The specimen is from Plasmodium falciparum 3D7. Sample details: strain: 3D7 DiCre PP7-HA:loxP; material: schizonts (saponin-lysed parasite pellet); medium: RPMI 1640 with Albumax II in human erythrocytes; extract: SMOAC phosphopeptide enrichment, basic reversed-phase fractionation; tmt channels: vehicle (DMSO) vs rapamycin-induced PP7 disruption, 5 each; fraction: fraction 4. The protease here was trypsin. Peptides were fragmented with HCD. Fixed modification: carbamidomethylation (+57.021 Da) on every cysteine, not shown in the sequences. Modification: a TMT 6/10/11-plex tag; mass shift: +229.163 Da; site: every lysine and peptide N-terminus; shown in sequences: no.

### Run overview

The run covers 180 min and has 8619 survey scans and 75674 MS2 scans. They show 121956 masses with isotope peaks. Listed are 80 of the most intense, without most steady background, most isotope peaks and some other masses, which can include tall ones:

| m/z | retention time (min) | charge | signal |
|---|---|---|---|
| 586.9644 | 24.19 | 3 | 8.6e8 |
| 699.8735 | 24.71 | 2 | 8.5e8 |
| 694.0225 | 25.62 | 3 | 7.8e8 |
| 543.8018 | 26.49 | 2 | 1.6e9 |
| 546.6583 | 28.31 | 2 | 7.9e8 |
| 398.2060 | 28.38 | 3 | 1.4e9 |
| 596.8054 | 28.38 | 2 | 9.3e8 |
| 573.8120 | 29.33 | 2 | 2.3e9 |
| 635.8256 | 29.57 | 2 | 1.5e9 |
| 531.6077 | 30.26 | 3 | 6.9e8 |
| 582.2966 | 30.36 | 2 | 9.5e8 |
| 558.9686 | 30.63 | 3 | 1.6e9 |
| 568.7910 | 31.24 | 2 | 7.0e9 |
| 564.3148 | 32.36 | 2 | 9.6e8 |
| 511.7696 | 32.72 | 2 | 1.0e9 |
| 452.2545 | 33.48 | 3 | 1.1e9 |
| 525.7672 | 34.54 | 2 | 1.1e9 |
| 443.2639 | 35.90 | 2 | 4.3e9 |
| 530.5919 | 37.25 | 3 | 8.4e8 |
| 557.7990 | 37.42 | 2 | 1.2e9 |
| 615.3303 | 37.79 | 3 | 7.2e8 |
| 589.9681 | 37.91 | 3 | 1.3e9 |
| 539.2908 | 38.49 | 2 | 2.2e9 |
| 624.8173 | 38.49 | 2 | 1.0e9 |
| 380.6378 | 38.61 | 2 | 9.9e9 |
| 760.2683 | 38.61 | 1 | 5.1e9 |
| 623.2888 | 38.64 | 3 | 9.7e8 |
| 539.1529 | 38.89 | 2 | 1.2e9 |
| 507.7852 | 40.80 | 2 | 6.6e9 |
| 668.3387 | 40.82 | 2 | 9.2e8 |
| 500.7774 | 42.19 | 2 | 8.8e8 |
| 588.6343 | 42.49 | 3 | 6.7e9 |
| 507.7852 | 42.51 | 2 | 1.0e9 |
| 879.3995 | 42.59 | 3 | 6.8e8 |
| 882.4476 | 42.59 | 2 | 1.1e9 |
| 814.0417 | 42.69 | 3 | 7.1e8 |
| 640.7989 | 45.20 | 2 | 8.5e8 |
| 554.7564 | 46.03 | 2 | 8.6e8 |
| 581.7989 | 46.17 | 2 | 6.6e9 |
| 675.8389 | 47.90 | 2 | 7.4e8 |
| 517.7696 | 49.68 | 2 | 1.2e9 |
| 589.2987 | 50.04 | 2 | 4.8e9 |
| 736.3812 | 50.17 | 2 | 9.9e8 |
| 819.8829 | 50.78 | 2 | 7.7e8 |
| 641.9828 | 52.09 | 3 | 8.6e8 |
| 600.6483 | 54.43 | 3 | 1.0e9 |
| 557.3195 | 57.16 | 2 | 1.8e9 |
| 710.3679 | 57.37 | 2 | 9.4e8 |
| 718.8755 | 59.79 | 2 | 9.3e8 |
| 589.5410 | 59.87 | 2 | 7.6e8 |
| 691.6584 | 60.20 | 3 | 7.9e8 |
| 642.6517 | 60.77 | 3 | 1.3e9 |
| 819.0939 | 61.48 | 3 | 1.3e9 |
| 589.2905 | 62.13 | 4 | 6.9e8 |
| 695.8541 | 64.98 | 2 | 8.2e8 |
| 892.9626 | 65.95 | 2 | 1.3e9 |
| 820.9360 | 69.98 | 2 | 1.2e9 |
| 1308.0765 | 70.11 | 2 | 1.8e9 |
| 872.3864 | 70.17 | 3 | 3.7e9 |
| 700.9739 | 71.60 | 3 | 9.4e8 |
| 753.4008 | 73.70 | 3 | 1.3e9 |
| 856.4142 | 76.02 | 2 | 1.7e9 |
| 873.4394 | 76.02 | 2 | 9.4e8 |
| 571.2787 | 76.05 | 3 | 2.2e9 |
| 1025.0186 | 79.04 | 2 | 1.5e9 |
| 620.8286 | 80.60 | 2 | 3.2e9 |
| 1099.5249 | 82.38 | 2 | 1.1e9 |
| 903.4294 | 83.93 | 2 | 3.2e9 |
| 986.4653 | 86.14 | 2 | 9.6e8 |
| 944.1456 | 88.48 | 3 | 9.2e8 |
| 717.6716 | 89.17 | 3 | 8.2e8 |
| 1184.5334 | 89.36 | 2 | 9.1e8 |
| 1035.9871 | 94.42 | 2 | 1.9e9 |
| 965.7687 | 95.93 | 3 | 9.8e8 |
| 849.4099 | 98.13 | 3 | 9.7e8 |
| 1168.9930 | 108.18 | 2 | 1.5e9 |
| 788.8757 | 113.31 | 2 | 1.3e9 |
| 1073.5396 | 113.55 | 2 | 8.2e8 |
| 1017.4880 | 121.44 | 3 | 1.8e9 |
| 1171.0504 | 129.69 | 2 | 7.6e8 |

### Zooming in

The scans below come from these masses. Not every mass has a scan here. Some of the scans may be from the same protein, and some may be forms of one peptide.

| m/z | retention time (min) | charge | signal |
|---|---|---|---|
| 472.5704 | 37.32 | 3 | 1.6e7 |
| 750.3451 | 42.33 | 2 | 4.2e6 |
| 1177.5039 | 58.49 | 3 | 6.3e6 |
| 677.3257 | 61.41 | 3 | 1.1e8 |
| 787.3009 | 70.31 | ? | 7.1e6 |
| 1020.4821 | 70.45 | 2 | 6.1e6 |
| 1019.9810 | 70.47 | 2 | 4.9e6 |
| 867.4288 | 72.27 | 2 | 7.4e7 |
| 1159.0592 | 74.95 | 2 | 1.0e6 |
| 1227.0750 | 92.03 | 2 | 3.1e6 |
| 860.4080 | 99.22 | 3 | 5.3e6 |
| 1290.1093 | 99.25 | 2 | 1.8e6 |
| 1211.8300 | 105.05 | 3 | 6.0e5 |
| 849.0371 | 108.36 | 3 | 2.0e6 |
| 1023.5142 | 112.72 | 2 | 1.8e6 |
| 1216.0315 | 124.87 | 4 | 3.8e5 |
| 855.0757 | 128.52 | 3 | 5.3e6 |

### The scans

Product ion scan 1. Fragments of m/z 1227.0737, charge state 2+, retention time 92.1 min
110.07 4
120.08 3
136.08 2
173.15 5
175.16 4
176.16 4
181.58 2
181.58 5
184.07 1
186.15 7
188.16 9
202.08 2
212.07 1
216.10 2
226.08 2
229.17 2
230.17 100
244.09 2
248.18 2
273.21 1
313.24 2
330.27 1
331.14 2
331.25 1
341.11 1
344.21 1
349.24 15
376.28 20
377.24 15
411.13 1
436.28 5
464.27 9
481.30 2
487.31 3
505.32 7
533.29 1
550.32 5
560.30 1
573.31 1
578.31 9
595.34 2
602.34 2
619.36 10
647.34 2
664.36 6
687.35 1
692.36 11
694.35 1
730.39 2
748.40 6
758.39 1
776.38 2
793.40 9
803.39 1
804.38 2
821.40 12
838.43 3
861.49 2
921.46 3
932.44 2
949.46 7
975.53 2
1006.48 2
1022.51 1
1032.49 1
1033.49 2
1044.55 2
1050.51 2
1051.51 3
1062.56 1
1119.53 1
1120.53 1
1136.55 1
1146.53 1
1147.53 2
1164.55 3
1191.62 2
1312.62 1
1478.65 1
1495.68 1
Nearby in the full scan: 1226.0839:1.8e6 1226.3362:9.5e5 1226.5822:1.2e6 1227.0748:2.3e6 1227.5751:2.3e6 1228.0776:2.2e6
Candidate: FSNNEQTNFS(ph)NIENEK [99%]
Source protein: Chorein N-terminal domain-containing protein (PF3D7_0522400, C0H4F8)
Identified fragments: 230.17 cleaved tag | 376.28 y1 | 377.24 b1 | 349.24 a1 | 821.40 b5 | 692.36 b4 | 619.36 y3 | 578.31 b3 | 464.27 b2 | 793.40 a5 | 505.32 y2 | 949.46 b6 | 748.40 y4 | 664.36 a4 | 550.32 a3 | 436.28 a2 | 921.46 a6 | 487.31 y2-H2O | 1164.55 b8 | 120.08 F immonium | 730.39 y4-H2O | 861.49 y5 | 202.08 int(SN) | 602.34 y3-NH3 | 1050.51 b7 | 226.08 int(NE-H2O) | 244.09 int(NE) | 932.44 b6-NH3 | 1191.62 y8-H3PO4 | 1147.53 b8-NH3 | 1044.55 y7-H3PO4 | 216.10 int(TN) | 975.53 y6 | 804.38 b5-NH3 | 1146.53 b8-H2O | 184.07 int(SN-H2O) | 560.30 b3-H2O | 1022.51 a7 | 1032.49 b7-H2O | 803.39 b5-H2O | 1136.55 a8

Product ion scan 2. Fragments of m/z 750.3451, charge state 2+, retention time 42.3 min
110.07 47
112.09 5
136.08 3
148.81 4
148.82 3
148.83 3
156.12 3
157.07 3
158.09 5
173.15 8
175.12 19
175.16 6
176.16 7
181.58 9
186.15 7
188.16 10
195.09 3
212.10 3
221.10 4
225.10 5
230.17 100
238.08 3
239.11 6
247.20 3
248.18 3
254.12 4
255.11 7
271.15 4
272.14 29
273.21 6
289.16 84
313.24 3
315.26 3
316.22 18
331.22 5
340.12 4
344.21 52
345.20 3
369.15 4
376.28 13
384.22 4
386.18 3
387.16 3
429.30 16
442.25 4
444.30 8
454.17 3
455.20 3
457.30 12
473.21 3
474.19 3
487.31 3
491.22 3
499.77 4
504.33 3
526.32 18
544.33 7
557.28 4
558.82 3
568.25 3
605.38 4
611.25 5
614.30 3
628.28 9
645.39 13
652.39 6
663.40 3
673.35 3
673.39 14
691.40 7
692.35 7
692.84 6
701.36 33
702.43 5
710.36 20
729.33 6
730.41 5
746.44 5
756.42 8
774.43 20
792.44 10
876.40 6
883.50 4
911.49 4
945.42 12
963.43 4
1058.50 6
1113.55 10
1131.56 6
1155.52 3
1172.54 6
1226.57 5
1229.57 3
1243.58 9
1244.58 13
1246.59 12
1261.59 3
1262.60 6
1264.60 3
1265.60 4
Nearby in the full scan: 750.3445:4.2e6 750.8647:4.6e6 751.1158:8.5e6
Candidate: NIS(ph)FTHSDNR [95%]
Source protein: Chorein N-terminal domain-containing protein (PF3D7_0522400, C0H4F8)
Identified fragments: 230.17 cleaved tag | 289.16 y2 | 344.21 b1 | 110.07 H immonium | 701.36 prec-H3PO4 2+ | 272.14 y2-NH3 | 774.43 b5-H3PO4 | 175.12 y1 | 526.32 b3-H3PO4 | 316.22 a1 | 429.30 a2 | 673.39 b4-H3PO4 | 457.30 b2 | 945.42 y8-H3PO4 | 1113.55 b8-H3PO4 | 628.28 y5 | 1058.50 y9-H3PO4 | 729.33 y6 | 239.11 int(TH) | 876.40 y7 | 225.10 int(HS) | 112.09 R-NH3 immonium | 158.09 y1-NH3 | 611.25 y5-NH3 | 557.28 b8-H3PO4 2+ | 221.10 int(TH-H2O) | 340.12 int(HSD) | 499.77 b7-H3PO4 2+ | 911.49 b6-H3PO4 | 271.15 y2-H2O | 473.21 y4-H2O | 491.22 y4 | 454.17 int(HSDN) | 387.16 y3-NH3 | 386.18 y3-H2O | 474.19 y4-NH3 | 614.30 b9-H3PO4 2+

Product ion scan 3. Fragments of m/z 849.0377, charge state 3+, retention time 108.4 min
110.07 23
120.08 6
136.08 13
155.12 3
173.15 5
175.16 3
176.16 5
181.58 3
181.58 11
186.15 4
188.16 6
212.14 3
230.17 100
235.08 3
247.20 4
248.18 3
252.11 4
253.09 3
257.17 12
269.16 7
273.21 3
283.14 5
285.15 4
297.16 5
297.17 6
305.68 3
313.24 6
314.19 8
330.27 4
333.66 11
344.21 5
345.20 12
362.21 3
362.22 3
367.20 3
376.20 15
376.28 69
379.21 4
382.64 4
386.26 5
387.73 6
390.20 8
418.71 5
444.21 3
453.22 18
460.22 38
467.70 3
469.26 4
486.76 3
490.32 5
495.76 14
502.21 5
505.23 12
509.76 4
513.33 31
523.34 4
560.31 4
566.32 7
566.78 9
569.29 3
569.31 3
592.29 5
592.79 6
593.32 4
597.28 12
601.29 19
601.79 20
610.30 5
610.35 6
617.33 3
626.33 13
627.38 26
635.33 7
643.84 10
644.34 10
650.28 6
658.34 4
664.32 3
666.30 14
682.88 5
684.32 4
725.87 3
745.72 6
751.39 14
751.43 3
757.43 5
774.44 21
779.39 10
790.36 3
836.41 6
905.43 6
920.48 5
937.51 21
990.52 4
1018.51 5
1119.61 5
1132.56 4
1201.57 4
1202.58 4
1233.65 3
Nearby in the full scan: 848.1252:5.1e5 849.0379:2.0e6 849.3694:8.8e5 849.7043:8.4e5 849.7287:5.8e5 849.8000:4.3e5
Candidate: not identified

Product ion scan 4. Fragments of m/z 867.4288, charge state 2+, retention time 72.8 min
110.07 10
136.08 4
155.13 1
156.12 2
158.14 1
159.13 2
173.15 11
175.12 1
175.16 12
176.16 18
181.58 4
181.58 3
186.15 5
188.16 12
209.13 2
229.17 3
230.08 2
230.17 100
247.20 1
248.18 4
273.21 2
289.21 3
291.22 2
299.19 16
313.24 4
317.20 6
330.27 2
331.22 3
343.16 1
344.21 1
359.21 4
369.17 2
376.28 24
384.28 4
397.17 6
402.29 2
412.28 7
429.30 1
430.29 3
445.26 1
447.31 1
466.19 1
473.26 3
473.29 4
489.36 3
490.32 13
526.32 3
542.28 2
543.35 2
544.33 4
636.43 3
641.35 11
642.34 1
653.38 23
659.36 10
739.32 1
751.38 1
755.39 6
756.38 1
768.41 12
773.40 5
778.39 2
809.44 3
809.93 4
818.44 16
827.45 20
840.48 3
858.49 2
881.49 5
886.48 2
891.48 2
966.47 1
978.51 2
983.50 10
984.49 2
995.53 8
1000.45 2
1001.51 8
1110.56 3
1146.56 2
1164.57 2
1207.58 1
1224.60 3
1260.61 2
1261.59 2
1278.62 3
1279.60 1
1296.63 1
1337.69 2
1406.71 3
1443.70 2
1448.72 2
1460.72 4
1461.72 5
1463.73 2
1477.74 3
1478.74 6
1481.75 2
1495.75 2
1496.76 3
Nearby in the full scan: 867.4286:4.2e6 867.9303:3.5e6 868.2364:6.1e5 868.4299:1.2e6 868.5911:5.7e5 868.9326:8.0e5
Candidate: S(ph)LNDNIDYNK [99%]
Source protein: Chorein N-terminal domain-containing protein (PF3D7_0522400, C0H4F8)
Identified fragments: 230.17 cleaved tag | 376.28 y1 | 653.38 y3 | 818.44 prec-H3PO4 2+ | 490.32 y2 | 768.41 y4 | 641.35 b4-H3PO4 | 983.50 b7-H3PO4 | 995.53 y6 | 412.28 b2-H3PO4 | 755.39 b5-H3PO4 | 397.17 b1 | 881.49 y5 | 136.08 Y immonium | 473.29 y2-NH3 | 1110.56 y7 | 1224.60 y8 | 526.32 b3-H3PO4 | 978.51 y6-NH3 | 1260.61 b9-H3PO4 | 1146.56 b8-H3PO4 | 1337.69 y9 | 369.17 a1 | 343.16 int(LND) | 739.32 b4 | 1207.58 y8-NH3 | 751.38 y4-NH3

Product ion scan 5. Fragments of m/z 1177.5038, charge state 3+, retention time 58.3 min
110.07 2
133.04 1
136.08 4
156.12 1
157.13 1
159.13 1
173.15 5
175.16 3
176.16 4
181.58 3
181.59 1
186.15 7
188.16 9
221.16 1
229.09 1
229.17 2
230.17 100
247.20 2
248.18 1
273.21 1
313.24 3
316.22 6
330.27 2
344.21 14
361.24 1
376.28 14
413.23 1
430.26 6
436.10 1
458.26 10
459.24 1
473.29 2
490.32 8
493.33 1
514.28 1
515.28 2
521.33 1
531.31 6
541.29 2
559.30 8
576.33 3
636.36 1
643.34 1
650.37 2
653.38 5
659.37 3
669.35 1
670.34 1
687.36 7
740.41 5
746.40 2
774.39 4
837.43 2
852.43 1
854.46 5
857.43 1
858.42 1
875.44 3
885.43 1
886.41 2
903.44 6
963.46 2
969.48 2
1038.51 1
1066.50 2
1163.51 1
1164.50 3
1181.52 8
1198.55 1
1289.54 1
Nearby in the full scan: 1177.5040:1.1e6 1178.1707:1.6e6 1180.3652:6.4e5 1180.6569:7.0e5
Candidate: NNTQSEYDKY(ph)EESDCCDNSYNK [55%]; alternatively NNTQSEYDKYEES(ph)DCCDNSYNK [40%]
Too few site-determining ions to place the modification firmly.
Source protein: Chorein N-terminal domain-containing protein (PF3D7_0522400, C0H4F8)
Identified fragments for the first candidate: 230.17 cleaved tag | 376.28 y1 | 344.21 b1 | 458.26 b2 | 490.32 y2 | 1181.52 b8 | 559.30 b3 | 687.36 b4 | 430.26 a2 | 903.44 b6 | 531.31 a3 | 316.22 a1 | 854.46 y5 | 740.41 y4 | 653.38 y3 | 136.08 Y immonium | 774.39 b5 | 659.37 a4 | 1164.50 b8-NH3 | 875.44 a6 | 473.29 y2-NH3 | 541.29 b3-H2O | 837.43 y5-NH3 | 746.40 a5 | 969.48 y6 | 886.41 b6-NH3 | 1066.50 b7 | 670.34 b4-NH3 | 1289.54 y8 | 1163.51 b8-H2O | 669.35 b4-H2O | 885.43 b6-H2O | 1038.51 a7 | 636.36 y3-NH3 | 436.10 int(DCC) | 133.04 C(cam) immonium

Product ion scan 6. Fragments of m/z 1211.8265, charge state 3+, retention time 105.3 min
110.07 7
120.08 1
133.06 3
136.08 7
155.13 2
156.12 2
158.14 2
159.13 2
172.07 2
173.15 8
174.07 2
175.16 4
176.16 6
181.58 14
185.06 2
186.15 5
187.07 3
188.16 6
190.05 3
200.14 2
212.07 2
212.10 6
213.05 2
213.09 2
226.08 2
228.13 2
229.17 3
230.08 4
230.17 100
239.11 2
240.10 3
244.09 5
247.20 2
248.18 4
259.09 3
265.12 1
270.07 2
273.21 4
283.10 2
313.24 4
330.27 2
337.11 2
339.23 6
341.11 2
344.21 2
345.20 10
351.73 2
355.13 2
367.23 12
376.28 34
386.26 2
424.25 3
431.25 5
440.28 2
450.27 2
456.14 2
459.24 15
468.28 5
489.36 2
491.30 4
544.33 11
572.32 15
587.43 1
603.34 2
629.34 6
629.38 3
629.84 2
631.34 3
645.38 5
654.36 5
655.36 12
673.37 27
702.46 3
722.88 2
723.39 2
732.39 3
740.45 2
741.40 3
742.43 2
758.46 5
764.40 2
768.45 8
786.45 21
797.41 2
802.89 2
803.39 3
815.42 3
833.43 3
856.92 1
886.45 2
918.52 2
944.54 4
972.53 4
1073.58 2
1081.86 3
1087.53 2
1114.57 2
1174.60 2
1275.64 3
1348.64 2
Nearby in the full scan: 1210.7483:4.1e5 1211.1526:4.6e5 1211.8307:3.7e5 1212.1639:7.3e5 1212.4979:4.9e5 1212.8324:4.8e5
Candidate: HTYTTINNNRT(ph)S(ph)DS(ph)IS(ph)NFNYSYDK [55%]; alternatively HTYTTINNNRT(ph)S(ph)DS(ph)ISNFNYS(ph)YDK [30%]
Too few site-determining ions to place the modification firmly.
Source protein: Chorein N-terminal domain-containing protein (PF3D7_0522400, C0H4F8)
Identified fragments for the first candidate: 230.17 cleaved tag | 376.28 y1 | 367.23 b1 | 136.08 Y immonium | 110.07 H immonium | 339.23 a1 | 468.28 b2 | 654.36 y3 | 491.30 y2 | 631.34 b3 | 732.39 b4 | 815.42 b5-H2O | 741.40 y4 | 833.43 b5 | 886.45 y5-H2O | 723.39 y4-H2O | 603.34 a3 | 440.28 a2 | 1174.60 b8 | 1348.64 y9-H3PO4 | 722.88 b10 2+ | 450.27 b2-H2O | 764.40 b11-H3PO4 2+ | 120.08 F immonium

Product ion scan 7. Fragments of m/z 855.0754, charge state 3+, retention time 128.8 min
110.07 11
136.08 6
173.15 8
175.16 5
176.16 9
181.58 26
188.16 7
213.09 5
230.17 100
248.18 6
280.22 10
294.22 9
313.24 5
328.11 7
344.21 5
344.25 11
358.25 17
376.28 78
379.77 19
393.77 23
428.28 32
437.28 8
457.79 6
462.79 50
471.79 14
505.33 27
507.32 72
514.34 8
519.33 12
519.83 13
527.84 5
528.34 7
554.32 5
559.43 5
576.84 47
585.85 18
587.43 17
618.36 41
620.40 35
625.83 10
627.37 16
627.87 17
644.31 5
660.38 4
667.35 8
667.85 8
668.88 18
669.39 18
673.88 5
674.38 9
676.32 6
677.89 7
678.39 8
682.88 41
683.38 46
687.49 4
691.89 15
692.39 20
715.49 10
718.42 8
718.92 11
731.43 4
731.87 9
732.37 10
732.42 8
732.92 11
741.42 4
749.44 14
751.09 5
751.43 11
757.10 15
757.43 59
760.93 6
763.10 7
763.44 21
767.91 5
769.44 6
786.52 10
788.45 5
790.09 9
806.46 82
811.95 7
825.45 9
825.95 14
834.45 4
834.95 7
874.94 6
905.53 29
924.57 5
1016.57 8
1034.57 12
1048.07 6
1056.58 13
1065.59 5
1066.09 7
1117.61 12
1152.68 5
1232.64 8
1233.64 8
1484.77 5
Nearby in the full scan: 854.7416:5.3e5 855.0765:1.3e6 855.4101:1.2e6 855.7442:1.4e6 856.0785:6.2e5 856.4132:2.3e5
Candidate: KQAS(ph)S(ph)IDT(ph)EVGEIMK [65%]
Source protein: Chorein N-terminal domain-containing protein (PF3D7_0522400, C0H4F8), if the peptide is right
Identified fragments: 230.17 cleaved tag | 806.46 y5 | 376.28 y1 | 507.32 y2 | 620.40 y3 | 428.28 b4-H3PO4 2+ | 905.53 y6 | 393.77 b3 2+ | 358.25 b2 2+ | 587.43 b1 | 749.44 y4 | 1034.57 y7 | 1117.61 y8-H3PO4 | 715.49 b2 | 786.52 b3 | 625.83 b7-H3PO4 2+ | 294.22 b1 2+ | 732.42 y4-NH3 | 1233.64 y9-H3PO4 iso1 | 1016.57 y7-H2O | 1232.64 y9-H3PO4 | 788.45 y5-H2O | 559.43 a1 | 731.43 y4-H2O | 687.49 a2

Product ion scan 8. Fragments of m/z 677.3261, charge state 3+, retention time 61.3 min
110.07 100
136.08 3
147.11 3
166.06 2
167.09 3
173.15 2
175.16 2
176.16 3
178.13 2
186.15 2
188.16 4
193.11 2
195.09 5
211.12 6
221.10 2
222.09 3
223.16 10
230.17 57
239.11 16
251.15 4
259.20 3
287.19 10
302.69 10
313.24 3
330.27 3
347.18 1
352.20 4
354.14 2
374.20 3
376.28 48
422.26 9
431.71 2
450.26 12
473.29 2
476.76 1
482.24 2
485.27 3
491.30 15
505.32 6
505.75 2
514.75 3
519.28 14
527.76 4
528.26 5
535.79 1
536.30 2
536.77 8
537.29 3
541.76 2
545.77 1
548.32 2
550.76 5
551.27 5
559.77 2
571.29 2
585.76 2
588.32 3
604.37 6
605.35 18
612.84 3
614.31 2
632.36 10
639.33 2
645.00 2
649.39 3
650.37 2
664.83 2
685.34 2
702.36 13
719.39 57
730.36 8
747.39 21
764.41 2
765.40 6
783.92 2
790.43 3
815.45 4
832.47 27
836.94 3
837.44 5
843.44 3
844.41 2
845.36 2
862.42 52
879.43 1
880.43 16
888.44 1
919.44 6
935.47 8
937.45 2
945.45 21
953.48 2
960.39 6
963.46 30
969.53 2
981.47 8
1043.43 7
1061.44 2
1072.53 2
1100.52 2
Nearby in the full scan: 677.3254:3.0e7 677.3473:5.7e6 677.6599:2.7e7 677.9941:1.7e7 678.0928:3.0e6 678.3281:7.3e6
Candidate: GYS(ph)LDDTHINNDK [99%]
Source protein: Chorein N-terminal domain-containing protein (PF3D7_0522400, C0H4F8)
Identified fragments: 110.07 H immonium | 230.17 cleaved tag | 719.39 y4 | 862.42 b6-H3PO4 | 376.28 y1 | 963.46 b7-H3PO4 | 832.47 y5 | 747.39 b5-H3PO4 | 605.35 y3 | 239.11 int(TH) | 491.30 y2 | 519.28 b3-H3PO4 | 702.36 y4-NH3 | 450.26 b2 | 632.36 b4-H3PO4 | 223.16 int(HI-CO) | 287.19 b1 | 422.26 a2 | 1043.43 b7-H2O | 960.39 b6 | 211.12 int(TH-CO) | 551.27 b8-H3PO4 2+ iso1 | 550.76 b8-H3PO4 2+ | 815.45 y5-NH3 | 352.20 int(THI) | 251.15 int(HI) | 485.27 y6 2+ | 136.08 Y immonium | 588.32 y3-NH3 | 259.20 a1 | 354.14 int(DTH) | 969.53 y6 | 221.10 int(TH-H2O) | 1100.52 b8-H3PO4 | 845.36 b5 | 1061.44 b7 | 536.30 y7 2+ iso1 | 473.29 y2-H2O | 535.79 y7 2+ | 476.76 y6-NH3 2+

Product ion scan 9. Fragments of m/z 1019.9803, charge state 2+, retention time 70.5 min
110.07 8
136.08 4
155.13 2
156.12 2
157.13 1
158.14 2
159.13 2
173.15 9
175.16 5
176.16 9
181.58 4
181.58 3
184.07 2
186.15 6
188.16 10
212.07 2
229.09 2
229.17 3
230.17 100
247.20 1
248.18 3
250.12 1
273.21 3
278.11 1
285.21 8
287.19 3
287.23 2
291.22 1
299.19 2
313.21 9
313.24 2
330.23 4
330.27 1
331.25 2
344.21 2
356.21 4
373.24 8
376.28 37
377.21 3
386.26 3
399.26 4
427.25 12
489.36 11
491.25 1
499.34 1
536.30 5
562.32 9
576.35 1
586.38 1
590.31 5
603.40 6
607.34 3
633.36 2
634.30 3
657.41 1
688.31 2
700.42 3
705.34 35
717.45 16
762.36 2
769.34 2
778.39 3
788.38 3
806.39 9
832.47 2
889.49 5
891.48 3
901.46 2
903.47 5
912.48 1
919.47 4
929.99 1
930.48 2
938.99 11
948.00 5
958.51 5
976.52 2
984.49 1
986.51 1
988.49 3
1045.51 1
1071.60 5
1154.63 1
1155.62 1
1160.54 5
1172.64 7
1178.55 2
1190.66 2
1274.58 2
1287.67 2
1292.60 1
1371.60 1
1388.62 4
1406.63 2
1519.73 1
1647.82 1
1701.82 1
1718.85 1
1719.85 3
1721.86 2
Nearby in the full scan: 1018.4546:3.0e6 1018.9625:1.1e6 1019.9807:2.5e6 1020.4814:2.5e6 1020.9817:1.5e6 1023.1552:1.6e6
Candidate: M(ox)NYDTLS(ph)GDNNIK [80%]; alternatively M(ox)NYDT(ph)LSGDNNIK [15%]
Too few site-determining ions to place the modification firmly.
Source protein: Chorein N-terminal domain-containing protein (PF3D7_0522400, C0H4F8)
Identified fragments for the first candidate: 230.17 cleaved tag | 376.28 y1 | 705.34 b4-CH4SO | 717.45 y4 | 427.25 b2-CH4SO | 489.36 y2 | 806.39 b5-CH4SO | 1172.64 y9-H3PO4 | 603.40 y3 | 590.31 b3-CH4SO | 1071.60 y8-H3PO4 | 958.51 y7-H3PO4 | 889.49 y6 | 536.30 y8-H3PO4 2+ | 919.47 b6-CH4SO | 136.08 Y immonium | 700.42 y4-NH3 | 377.21 b1 | 769.34 b4 | 832.47 y5 | 1287.67 y10-H3PO4 | 586.38 y3-NH3 | 491.25 b2

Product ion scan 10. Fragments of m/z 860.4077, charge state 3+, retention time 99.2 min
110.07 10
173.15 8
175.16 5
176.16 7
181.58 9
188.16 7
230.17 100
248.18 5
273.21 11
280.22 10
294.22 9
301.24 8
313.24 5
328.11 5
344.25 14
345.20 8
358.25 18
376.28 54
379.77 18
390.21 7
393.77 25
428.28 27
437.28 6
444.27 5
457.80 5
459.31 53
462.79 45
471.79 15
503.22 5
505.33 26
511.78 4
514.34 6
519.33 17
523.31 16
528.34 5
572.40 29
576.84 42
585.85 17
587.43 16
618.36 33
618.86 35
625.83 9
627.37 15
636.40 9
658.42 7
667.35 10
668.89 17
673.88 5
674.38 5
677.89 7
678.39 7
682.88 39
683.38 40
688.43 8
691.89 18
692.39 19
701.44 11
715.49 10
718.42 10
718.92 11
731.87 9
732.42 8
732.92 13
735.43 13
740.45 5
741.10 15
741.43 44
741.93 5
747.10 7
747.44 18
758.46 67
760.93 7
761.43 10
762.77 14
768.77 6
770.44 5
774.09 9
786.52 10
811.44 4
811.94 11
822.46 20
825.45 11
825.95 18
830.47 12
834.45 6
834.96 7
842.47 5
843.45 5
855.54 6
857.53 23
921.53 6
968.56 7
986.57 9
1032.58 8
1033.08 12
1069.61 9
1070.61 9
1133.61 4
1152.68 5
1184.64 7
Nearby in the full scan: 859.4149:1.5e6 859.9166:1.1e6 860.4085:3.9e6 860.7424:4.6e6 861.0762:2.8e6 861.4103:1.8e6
Candidate: KQAS(ph)S(ph)IDT(ph)EVGEIM(ox)K [90%]
Source protein: Chorein N-terminal domain-containing protein (PF3D7_0522400, C0H4F8)
Identified fragments: 230.17 cleaved tag | 758.46 y5-CH4SO | 376.28 y1 | 459.31 y2-CH4SO | 572.40 y3-CH4SO | 428.28 b4-H3PO4 2+ | 393.77 b3 2+ | 857.53 y6-CH4SO | 822.46 y5 | 358.25 b2 2+ | 523.31 y2 | 587.43 b1 | 701.44 y4-CH4SO | 786.52 b3 | 715.49 b2 | 294.22 b1 2+ | 986.57 y7-CH4SO | 625.83 b7-H3PO4 2+ | 636.40 y3 | 921.53 y6 | 855.54 b4-H3PO4 | 511.78 b5-H3PO4 2+ | 1133.61 y8-H3PO4

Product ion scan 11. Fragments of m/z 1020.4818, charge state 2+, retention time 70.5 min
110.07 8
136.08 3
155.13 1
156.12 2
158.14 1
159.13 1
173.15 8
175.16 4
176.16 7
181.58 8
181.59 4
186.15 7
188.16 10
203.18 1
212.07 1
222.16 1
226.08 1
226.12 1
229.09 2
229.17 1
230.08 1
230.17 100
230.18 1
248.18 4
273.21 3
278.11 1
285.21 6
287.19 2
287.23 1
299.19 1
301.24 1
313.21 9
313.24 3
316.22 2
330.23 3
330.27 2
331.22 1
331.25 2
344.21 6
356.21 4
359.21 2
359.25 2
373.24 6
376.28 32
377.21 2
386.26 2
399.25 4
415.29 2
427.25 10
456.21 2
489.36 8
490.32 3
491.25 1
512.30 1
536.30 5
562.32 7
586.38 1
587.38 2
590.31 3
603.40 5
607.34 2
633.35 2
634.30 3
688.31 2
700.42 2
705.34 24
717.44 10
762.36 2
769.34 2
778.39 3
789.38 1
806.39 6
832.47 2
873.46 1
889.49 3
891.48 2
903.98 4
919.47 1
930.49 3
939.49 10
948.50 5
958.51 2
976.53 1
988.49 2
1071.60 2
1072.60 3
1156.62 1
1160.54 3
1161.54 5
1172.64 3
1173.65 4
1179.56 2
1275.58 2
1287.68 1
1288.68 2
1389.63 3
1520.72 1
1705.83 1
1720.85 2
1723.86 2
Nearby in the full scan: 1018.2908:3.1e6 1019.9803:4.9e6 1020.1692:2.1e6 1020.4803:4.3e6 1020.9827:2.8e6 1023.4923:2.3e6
Candidate: M(ox)NYDT(ph)LSGDNNIK picked at isotope +1 [50%]; alternatively M(ox)NYDTLS(ph)GDNNIK picked at isotope +1 [45%]
Too few site-determining ions to place the modification firmly.
Source protein: Chorein N-terminal domain-containing protein (PF3D7_0522400, C0H4F8)
Identified fragments for the first candidate: 230.17 cleaved tag | 376.28 y1 | 705.34 b4-CH4SO | 427.25 b2-CH4SO | 717.44 y4 | 489.36 y2 | 603.40 y3 | 536.30 y8-H2O 2+ | 1173.65 y9-H3PO4 iso1 | 590.31 b3-CH4SO | 1072.60 y8-H2O iso1 | 136.08 Y immonium | 1172.64 y9-H3PO4 | 889.49 y6 | 377.21 b1 | 958.51 y7-H2O | 1288.68 y10-H3PO4 iso1 | 700.42 y4-NH3 | 1071.60 y8-H2O | 769.34 b4 | 832.47 y5 | 587.38 y3-NH3 iso1 | 359.25 y1-NH3 | 491.25 b2 | 1287.68 y10-H3PO4 | 976.53 y7 | 586.38 y3-NH3

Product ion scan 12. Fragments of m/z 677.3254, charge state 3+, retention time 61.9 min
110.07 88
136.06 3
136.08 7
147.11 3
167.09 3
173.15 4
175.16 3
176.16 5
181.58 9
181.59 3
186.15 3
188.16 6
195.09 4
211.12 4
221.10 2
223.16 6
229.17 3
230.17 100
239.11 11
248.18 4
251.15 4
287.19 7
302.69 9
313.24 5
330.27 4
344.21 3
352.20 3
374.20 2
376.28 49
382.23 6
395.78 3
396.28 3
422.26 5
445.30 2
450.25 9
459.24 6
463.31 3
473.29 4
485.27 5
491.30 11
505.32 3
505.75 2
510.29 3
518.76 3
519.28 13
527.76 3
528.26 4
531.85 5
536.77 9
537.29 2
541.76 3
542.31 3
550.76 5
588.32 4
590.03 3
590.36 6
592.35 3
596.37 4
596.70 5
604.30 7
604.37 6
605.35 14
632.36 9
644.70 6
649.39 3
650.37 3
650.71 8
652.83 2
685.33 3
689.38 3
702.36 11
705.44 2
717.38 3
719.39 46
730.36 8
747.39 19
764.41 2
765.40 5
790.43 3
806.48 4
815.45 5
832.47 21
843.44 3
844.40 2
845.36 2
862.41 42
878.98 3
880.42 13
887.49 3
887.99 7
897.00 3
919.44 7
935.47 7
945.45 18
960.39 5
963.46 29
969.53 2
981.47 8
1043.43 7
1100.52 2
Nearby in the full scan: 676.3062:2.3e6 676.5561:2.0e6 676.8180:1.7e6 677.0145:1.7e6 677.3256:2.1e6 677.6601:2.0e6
Same precursor as scan 8. Shared peaks include scan 8's b6, y1, y2, y3, y4, y5, y6 and y6 2+.
Candidate: GYS(ph)LDDTHINNDK [99%]
Source protein: Chorein N-terminal domain-containing protein (PF3D7_0522400, C0H4F8)
Identified fragments: 230.17 cleaved tag | 110.07 H immonium | 376.28 y1 | 719.39 y4 | 862.41 b6-H3PO4 | 963.46 b7-H3PO4 | 832.47 y5 | 747.39 b5-H3PO4 | 605.35 y3 | 519.28 b3-H3PO4 | 491.30 y2 | 239.11 int(TH) | 702.36 y4-NH3 | 632.36 b4-H3PO4 | 450.25 b2 | 1043.43 b7-H2O | 136.08 Y immonium | 287.19 b1 | 223.16 int(HI-CO) | 550.76 b8-H3PO4 2+ | 422.26 a2 | 485.27 y6 2+ | 960.39 b6 | 815.45 y5-NH3 | 211.12 int(TH-CO) | 251.15 int(HI) | 588.32 y3-NH3 | 473.29 y2-H2O | 352.20 int(THI) | 221.10 int(TH-H2O) | 969.53 y6 | 845.36 b5 | 1100.52 b8-H3PO4

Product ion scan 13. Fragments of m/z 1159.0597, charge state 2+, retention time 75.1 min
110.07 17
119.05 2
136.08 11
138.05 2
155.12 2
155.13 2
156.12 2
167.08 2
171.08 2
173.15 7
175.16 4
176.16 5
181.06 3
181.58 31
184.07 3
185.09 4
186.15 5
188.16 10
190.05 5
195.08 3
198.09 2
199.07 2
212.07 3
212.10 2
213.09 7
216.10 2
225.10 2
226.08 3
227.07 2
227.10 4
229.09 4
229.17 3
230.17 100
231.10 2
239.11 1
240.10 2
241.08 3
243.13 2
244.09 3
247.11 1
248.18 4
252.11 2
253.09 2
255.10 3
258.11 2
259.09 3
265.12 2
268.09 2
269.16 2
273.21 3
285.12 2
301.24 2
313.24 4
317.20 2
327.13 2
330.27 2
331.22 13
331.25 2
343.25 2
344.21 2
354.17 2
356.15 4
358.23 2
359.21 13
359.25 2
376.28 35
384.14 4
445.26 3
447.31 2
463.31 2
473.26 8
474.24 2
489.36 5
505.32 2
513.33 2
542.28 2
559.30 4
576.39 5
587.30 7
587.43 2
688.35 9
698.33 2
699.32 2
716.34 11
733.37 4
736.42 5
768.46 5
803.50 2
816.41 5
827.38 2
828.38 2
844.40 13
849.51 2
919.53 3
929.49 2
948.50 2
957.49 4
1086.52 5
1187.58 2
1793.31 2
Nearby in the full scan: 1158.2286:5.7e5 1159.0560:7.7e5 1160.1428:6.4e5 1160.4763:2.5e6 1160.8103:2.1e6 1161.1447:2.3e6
Candidate: ENNEQIETNS(ph)ICSIK [90%]; alternatively ENNEQIET(ph)NSICSIK [5%]
Too few site-determining ions to place the modification firmly.
Source protein: Chorein N-terminal domain-containing protein (PF3D7_0522400, C0H4F8)
Identified fragments for the first candidate: 230.17 cleaved tag | 376.28 y1 | 331.22 a1 | 844.40 b5 | 359.21 b1 | 716.34 b4 | 688.35 a4 | 473.26 b2 | 587.30 b3 | 489.36 y2 | 816.41 a5 | 736.42 y4 | 1086.52 b7 | 576.39 y3 | 559.30 a3 | 957.49 b6 | 445.26 a2 | 929.49 a6 | 359.25 y1-NH3 | 699.32 b4-NH3 | 1187.58 b8 | 849.51 y5 | 827.38 b5-NH3 | 698.33 b4-H2O | 474.24 int(ICSI)

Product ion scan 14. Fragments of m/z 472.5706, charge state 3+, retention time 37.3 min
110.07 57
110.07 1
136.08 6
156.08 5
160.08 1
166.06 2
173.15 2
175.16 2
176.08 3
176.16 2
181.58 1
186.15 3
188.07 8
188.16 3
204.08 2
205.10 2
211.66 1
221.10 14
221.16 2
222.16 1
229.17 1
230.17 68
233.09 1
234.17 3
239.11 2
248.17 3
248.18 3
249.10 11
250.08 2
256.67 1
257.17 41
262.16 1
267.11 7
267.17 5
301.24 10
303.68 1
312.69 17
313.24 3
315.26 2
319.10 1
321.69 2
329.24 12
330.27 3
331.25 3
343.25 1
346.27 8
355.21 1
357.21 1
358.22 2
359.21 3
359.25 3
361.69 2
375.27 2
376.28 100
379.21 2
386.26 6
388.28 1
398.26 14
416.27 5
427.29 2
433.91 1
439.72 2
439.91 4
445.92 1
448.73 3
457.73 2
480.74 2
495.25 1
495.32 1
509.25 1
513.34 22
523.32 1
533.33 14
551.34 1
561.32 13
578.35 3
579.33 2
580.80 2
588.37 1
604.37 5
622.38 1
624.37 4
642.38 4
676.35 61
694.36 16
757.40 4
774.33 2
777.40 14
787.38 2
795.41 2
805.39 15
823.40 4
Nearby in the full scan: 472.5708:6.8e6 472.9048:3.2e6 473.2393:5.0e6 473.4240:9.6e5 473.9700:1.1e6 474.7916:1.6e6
Candidate: VS(ph)YDEHK [99%]
Source protein: Chorein N-terminal domain-containing protein (PF3D7_0522400, C0H4F8)
Identified fragments: 376.28 y1 | 230.17 cleaved tag | 676.35 b4-H3PO4 | 110.07 H immonium | 257.17 y2 2+ | 513.34 y2 | 312.69 y3-H2O 2+ | 805.39 b5-H3PO4 | 398.26 b2-H3PO4 | 561.32 b3-H3PO4 | 329.24 b1 | 249.10 int(EH-H2O) | 301.24 a1 | 267.11 int(EH) | 136.08 Y immonium | 439.91 prec-H3PO4 3+ | 642.38 y3 | 624.37 y3-H2O | 757.40 y4 | 359.25 y1-NH3 | 321.69 y3 2+ | 774.33 b4 | 379.21 y4 2+ | 239.11 int(EH-CO) | 495.25 y6-H3PO4 2+ | 495.32 y2-H2O

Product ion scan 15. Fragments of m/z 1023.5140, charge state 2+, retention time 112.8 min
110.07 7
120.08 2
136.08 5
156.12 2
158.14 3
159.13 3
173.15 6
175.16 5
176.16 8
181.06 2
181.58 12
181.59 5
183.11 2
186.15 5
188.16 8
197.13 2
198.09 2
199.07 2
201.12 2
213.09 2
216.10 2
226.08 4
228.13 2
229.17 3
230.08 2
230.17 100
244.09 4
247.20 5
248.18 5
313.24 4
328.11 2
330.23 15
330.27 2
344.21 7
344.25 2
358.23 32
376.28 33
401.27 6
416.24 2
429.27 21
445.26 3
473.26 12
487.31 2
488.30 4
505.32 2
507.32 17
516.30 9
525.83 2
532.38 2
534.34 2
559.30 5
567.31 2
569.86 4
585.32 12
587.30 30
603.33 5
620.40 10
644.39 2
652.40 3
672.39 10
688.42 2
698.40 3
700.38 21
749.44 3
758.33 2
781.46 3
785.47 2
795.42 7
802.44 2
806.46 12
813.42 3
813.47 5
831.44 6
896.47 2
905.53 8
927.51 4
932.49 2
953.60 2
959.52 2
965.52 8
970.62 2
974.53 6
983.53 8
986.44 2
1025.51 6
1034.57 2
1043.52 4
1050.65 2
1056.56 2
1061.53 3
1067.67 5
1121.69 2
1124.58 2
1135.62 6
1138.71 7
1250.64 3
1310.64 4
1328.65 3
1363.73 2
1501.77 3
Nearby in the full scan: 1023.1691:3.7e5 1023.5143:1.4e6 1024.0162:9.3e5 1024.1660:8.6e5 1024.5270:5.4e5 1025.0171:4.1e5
Candidate: QASS(ph)IDTEVGEIMK [90%]; alternatively QASSIDT(ph)EVGEIMK [10%]
Too few site-determining ions to place the modification firmly.
Source protein: Chorein N-terminal domain-containing protein (PF3D7_0522400, C0H4F8)
Identified fragments for the first candidate: 230.17 cleaved tag | 376.28 y1 | 358.23 b1 | 429.27 b2 | 507.32 y2 | 330.23 a1 | 585.32 b4-H3PO4 | 806.46 y5 | 620.40 y3 | 516.30 b3 | 905.53 y6 | 974.53 prec-H3PO4 2+ | 401.27 a2 | 1135.62 y8 | 559.30 y8-H2O 2+ | 488.30 a3 | 1043.52 b8-H3PO4 | 1328.65 b11-H3PO4 | 749.44 y4 | 1250.64 y9 | 813.42 b6-H3PO4 | 698.40 b5-H3PO4 | 1034.57 y7 | 1363.73 y10

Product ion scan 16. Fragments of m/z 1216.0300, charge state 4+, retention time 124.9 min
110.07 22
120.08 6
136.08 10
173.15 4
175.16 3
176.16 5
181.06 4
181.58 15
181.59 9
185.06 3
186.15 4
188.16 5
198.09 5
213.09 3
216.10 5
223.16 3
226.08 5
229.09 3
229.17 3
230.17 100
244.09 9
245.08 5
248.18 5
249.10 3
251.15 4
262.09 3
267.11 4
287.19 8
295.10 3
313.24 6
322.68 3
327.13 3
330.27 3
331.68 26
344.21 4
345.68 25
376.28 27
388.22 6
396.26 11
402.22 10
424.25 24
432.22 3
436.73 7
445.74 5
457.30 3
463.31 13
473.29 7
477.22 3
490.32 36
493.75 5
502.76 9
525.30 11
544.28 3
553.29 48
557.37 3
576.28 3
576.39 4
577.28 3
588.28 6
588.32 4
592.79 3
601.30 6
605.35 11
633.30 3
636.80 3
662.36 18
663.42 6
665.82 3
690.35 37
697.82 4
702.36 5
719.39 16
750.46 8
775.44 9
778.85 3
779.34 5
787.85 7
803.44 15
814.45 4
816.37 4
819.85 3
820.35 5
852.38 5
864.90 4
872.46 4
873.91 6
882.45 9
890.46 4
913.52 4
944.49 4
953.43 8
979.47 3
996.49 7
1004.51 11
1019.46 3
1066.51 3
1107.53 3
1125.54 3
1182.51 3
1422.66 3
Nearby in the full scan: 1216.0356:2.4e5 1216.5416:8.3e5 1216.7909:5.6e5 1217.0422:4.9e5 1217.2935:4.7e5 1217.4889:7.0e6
Candidate: no peptide assigned

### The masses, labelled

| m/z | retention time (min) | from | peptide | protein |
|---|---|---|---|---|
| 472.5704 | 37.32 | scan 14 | VS(ph)YDEHK | Chorein N-terminal domain-containing protein (C0H4F8) |
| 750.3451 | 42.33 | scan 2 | NIS(ph)FTHSDNR | Chorein N-terminal domain-containing protein (C0H4F8) |
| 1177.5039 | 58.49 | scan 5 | NNTQSEYDKY(ph)EESDCCDNSYNK (site uncertain) | Chorein N-terminal domain-containing protein (C0H4F8) |
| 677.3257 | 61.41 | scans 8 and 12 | GYS(ph)LDDTHINNDK | Chorein N-terminal domain-containing protein (C0H4F8) |
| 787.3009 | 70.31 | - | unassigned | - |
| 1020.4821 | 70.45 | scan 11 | M(ox)NYDT(ph)LSGDNNIK picked at isotope +1 (site uncertain) | Chorein N-terminal domain-containing protein (C0H4F8) |
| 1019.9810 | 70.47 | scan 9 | M(ox)NYDTLS(ph)GDNNIK (site uncertain) | Chorein N-terminal domain-containing protein (C0H4F8) |
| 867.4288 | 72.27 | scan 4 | S(ph)LNDNIDYNK | Chorein N-terminal domain-containing protein (C0H4F8) |
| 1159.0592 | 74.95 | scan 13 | ENNEQIETNS(ph)ICSIK (site uncertain) | Chorein N-terminal domain-containing protein (C0H4F8) |
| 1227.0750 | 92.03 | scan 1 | FSNNEQTNFS(ph)NIENEK | Chorein N-terminal domain-containing protein (C0H4F8) |
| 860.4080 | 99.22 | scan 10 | KQAS(ph)S(ph)IDT(ph)EVGEIM(ox)K | Chorein N-terminal domain-containing protein (C0H4F8) |
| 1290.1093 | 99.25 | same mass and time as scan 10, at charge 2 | KQAS(ph)S(ph)IDT(ph)EVGEIM(ox)K | Chorein N-terminal domain-containing protein (C0H4F8) |
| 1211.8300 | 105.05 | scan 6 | HTYTTINNNRT(ph)S(ph)DS(ph)IS(ph)NFNYSYDK (site uncertain) | Chorein N-terminal domain-containing protein (C0H4F8) |
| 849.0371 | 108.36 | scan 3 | unassigned | - |
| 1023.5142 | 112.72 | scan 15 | QASS(ph)IDTEVGEIMK (site uncertain) | Chorein N-terminal domain-containing protein (C0H4F8) |
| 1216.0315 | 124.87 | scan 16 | unassigned | - |
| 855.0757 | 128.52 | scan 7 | KQAS(ph)S(ph)IDT(ph)EVGEIMK (uncertain) | Chorein N-terminal domain-containing protein (C0H4F8), if the peptide is right |

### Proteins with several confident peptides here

- Scans 1, 2, 4, 5, 6, 8, 9, 10, 11, 12, 13, 14 and 15: 11 peptides of Chorein N-terminal domain-containing protein (PF3D7_0522400, C0H4F8). These scans cover residues 3102-3111, 3135-3151, 3167-3179, 4019-4042, 4501-4513, 4554-4575, 4589-4604, 4847-4861 and 5059-5073 of its 9307 residues. Scan 7 may belong here too.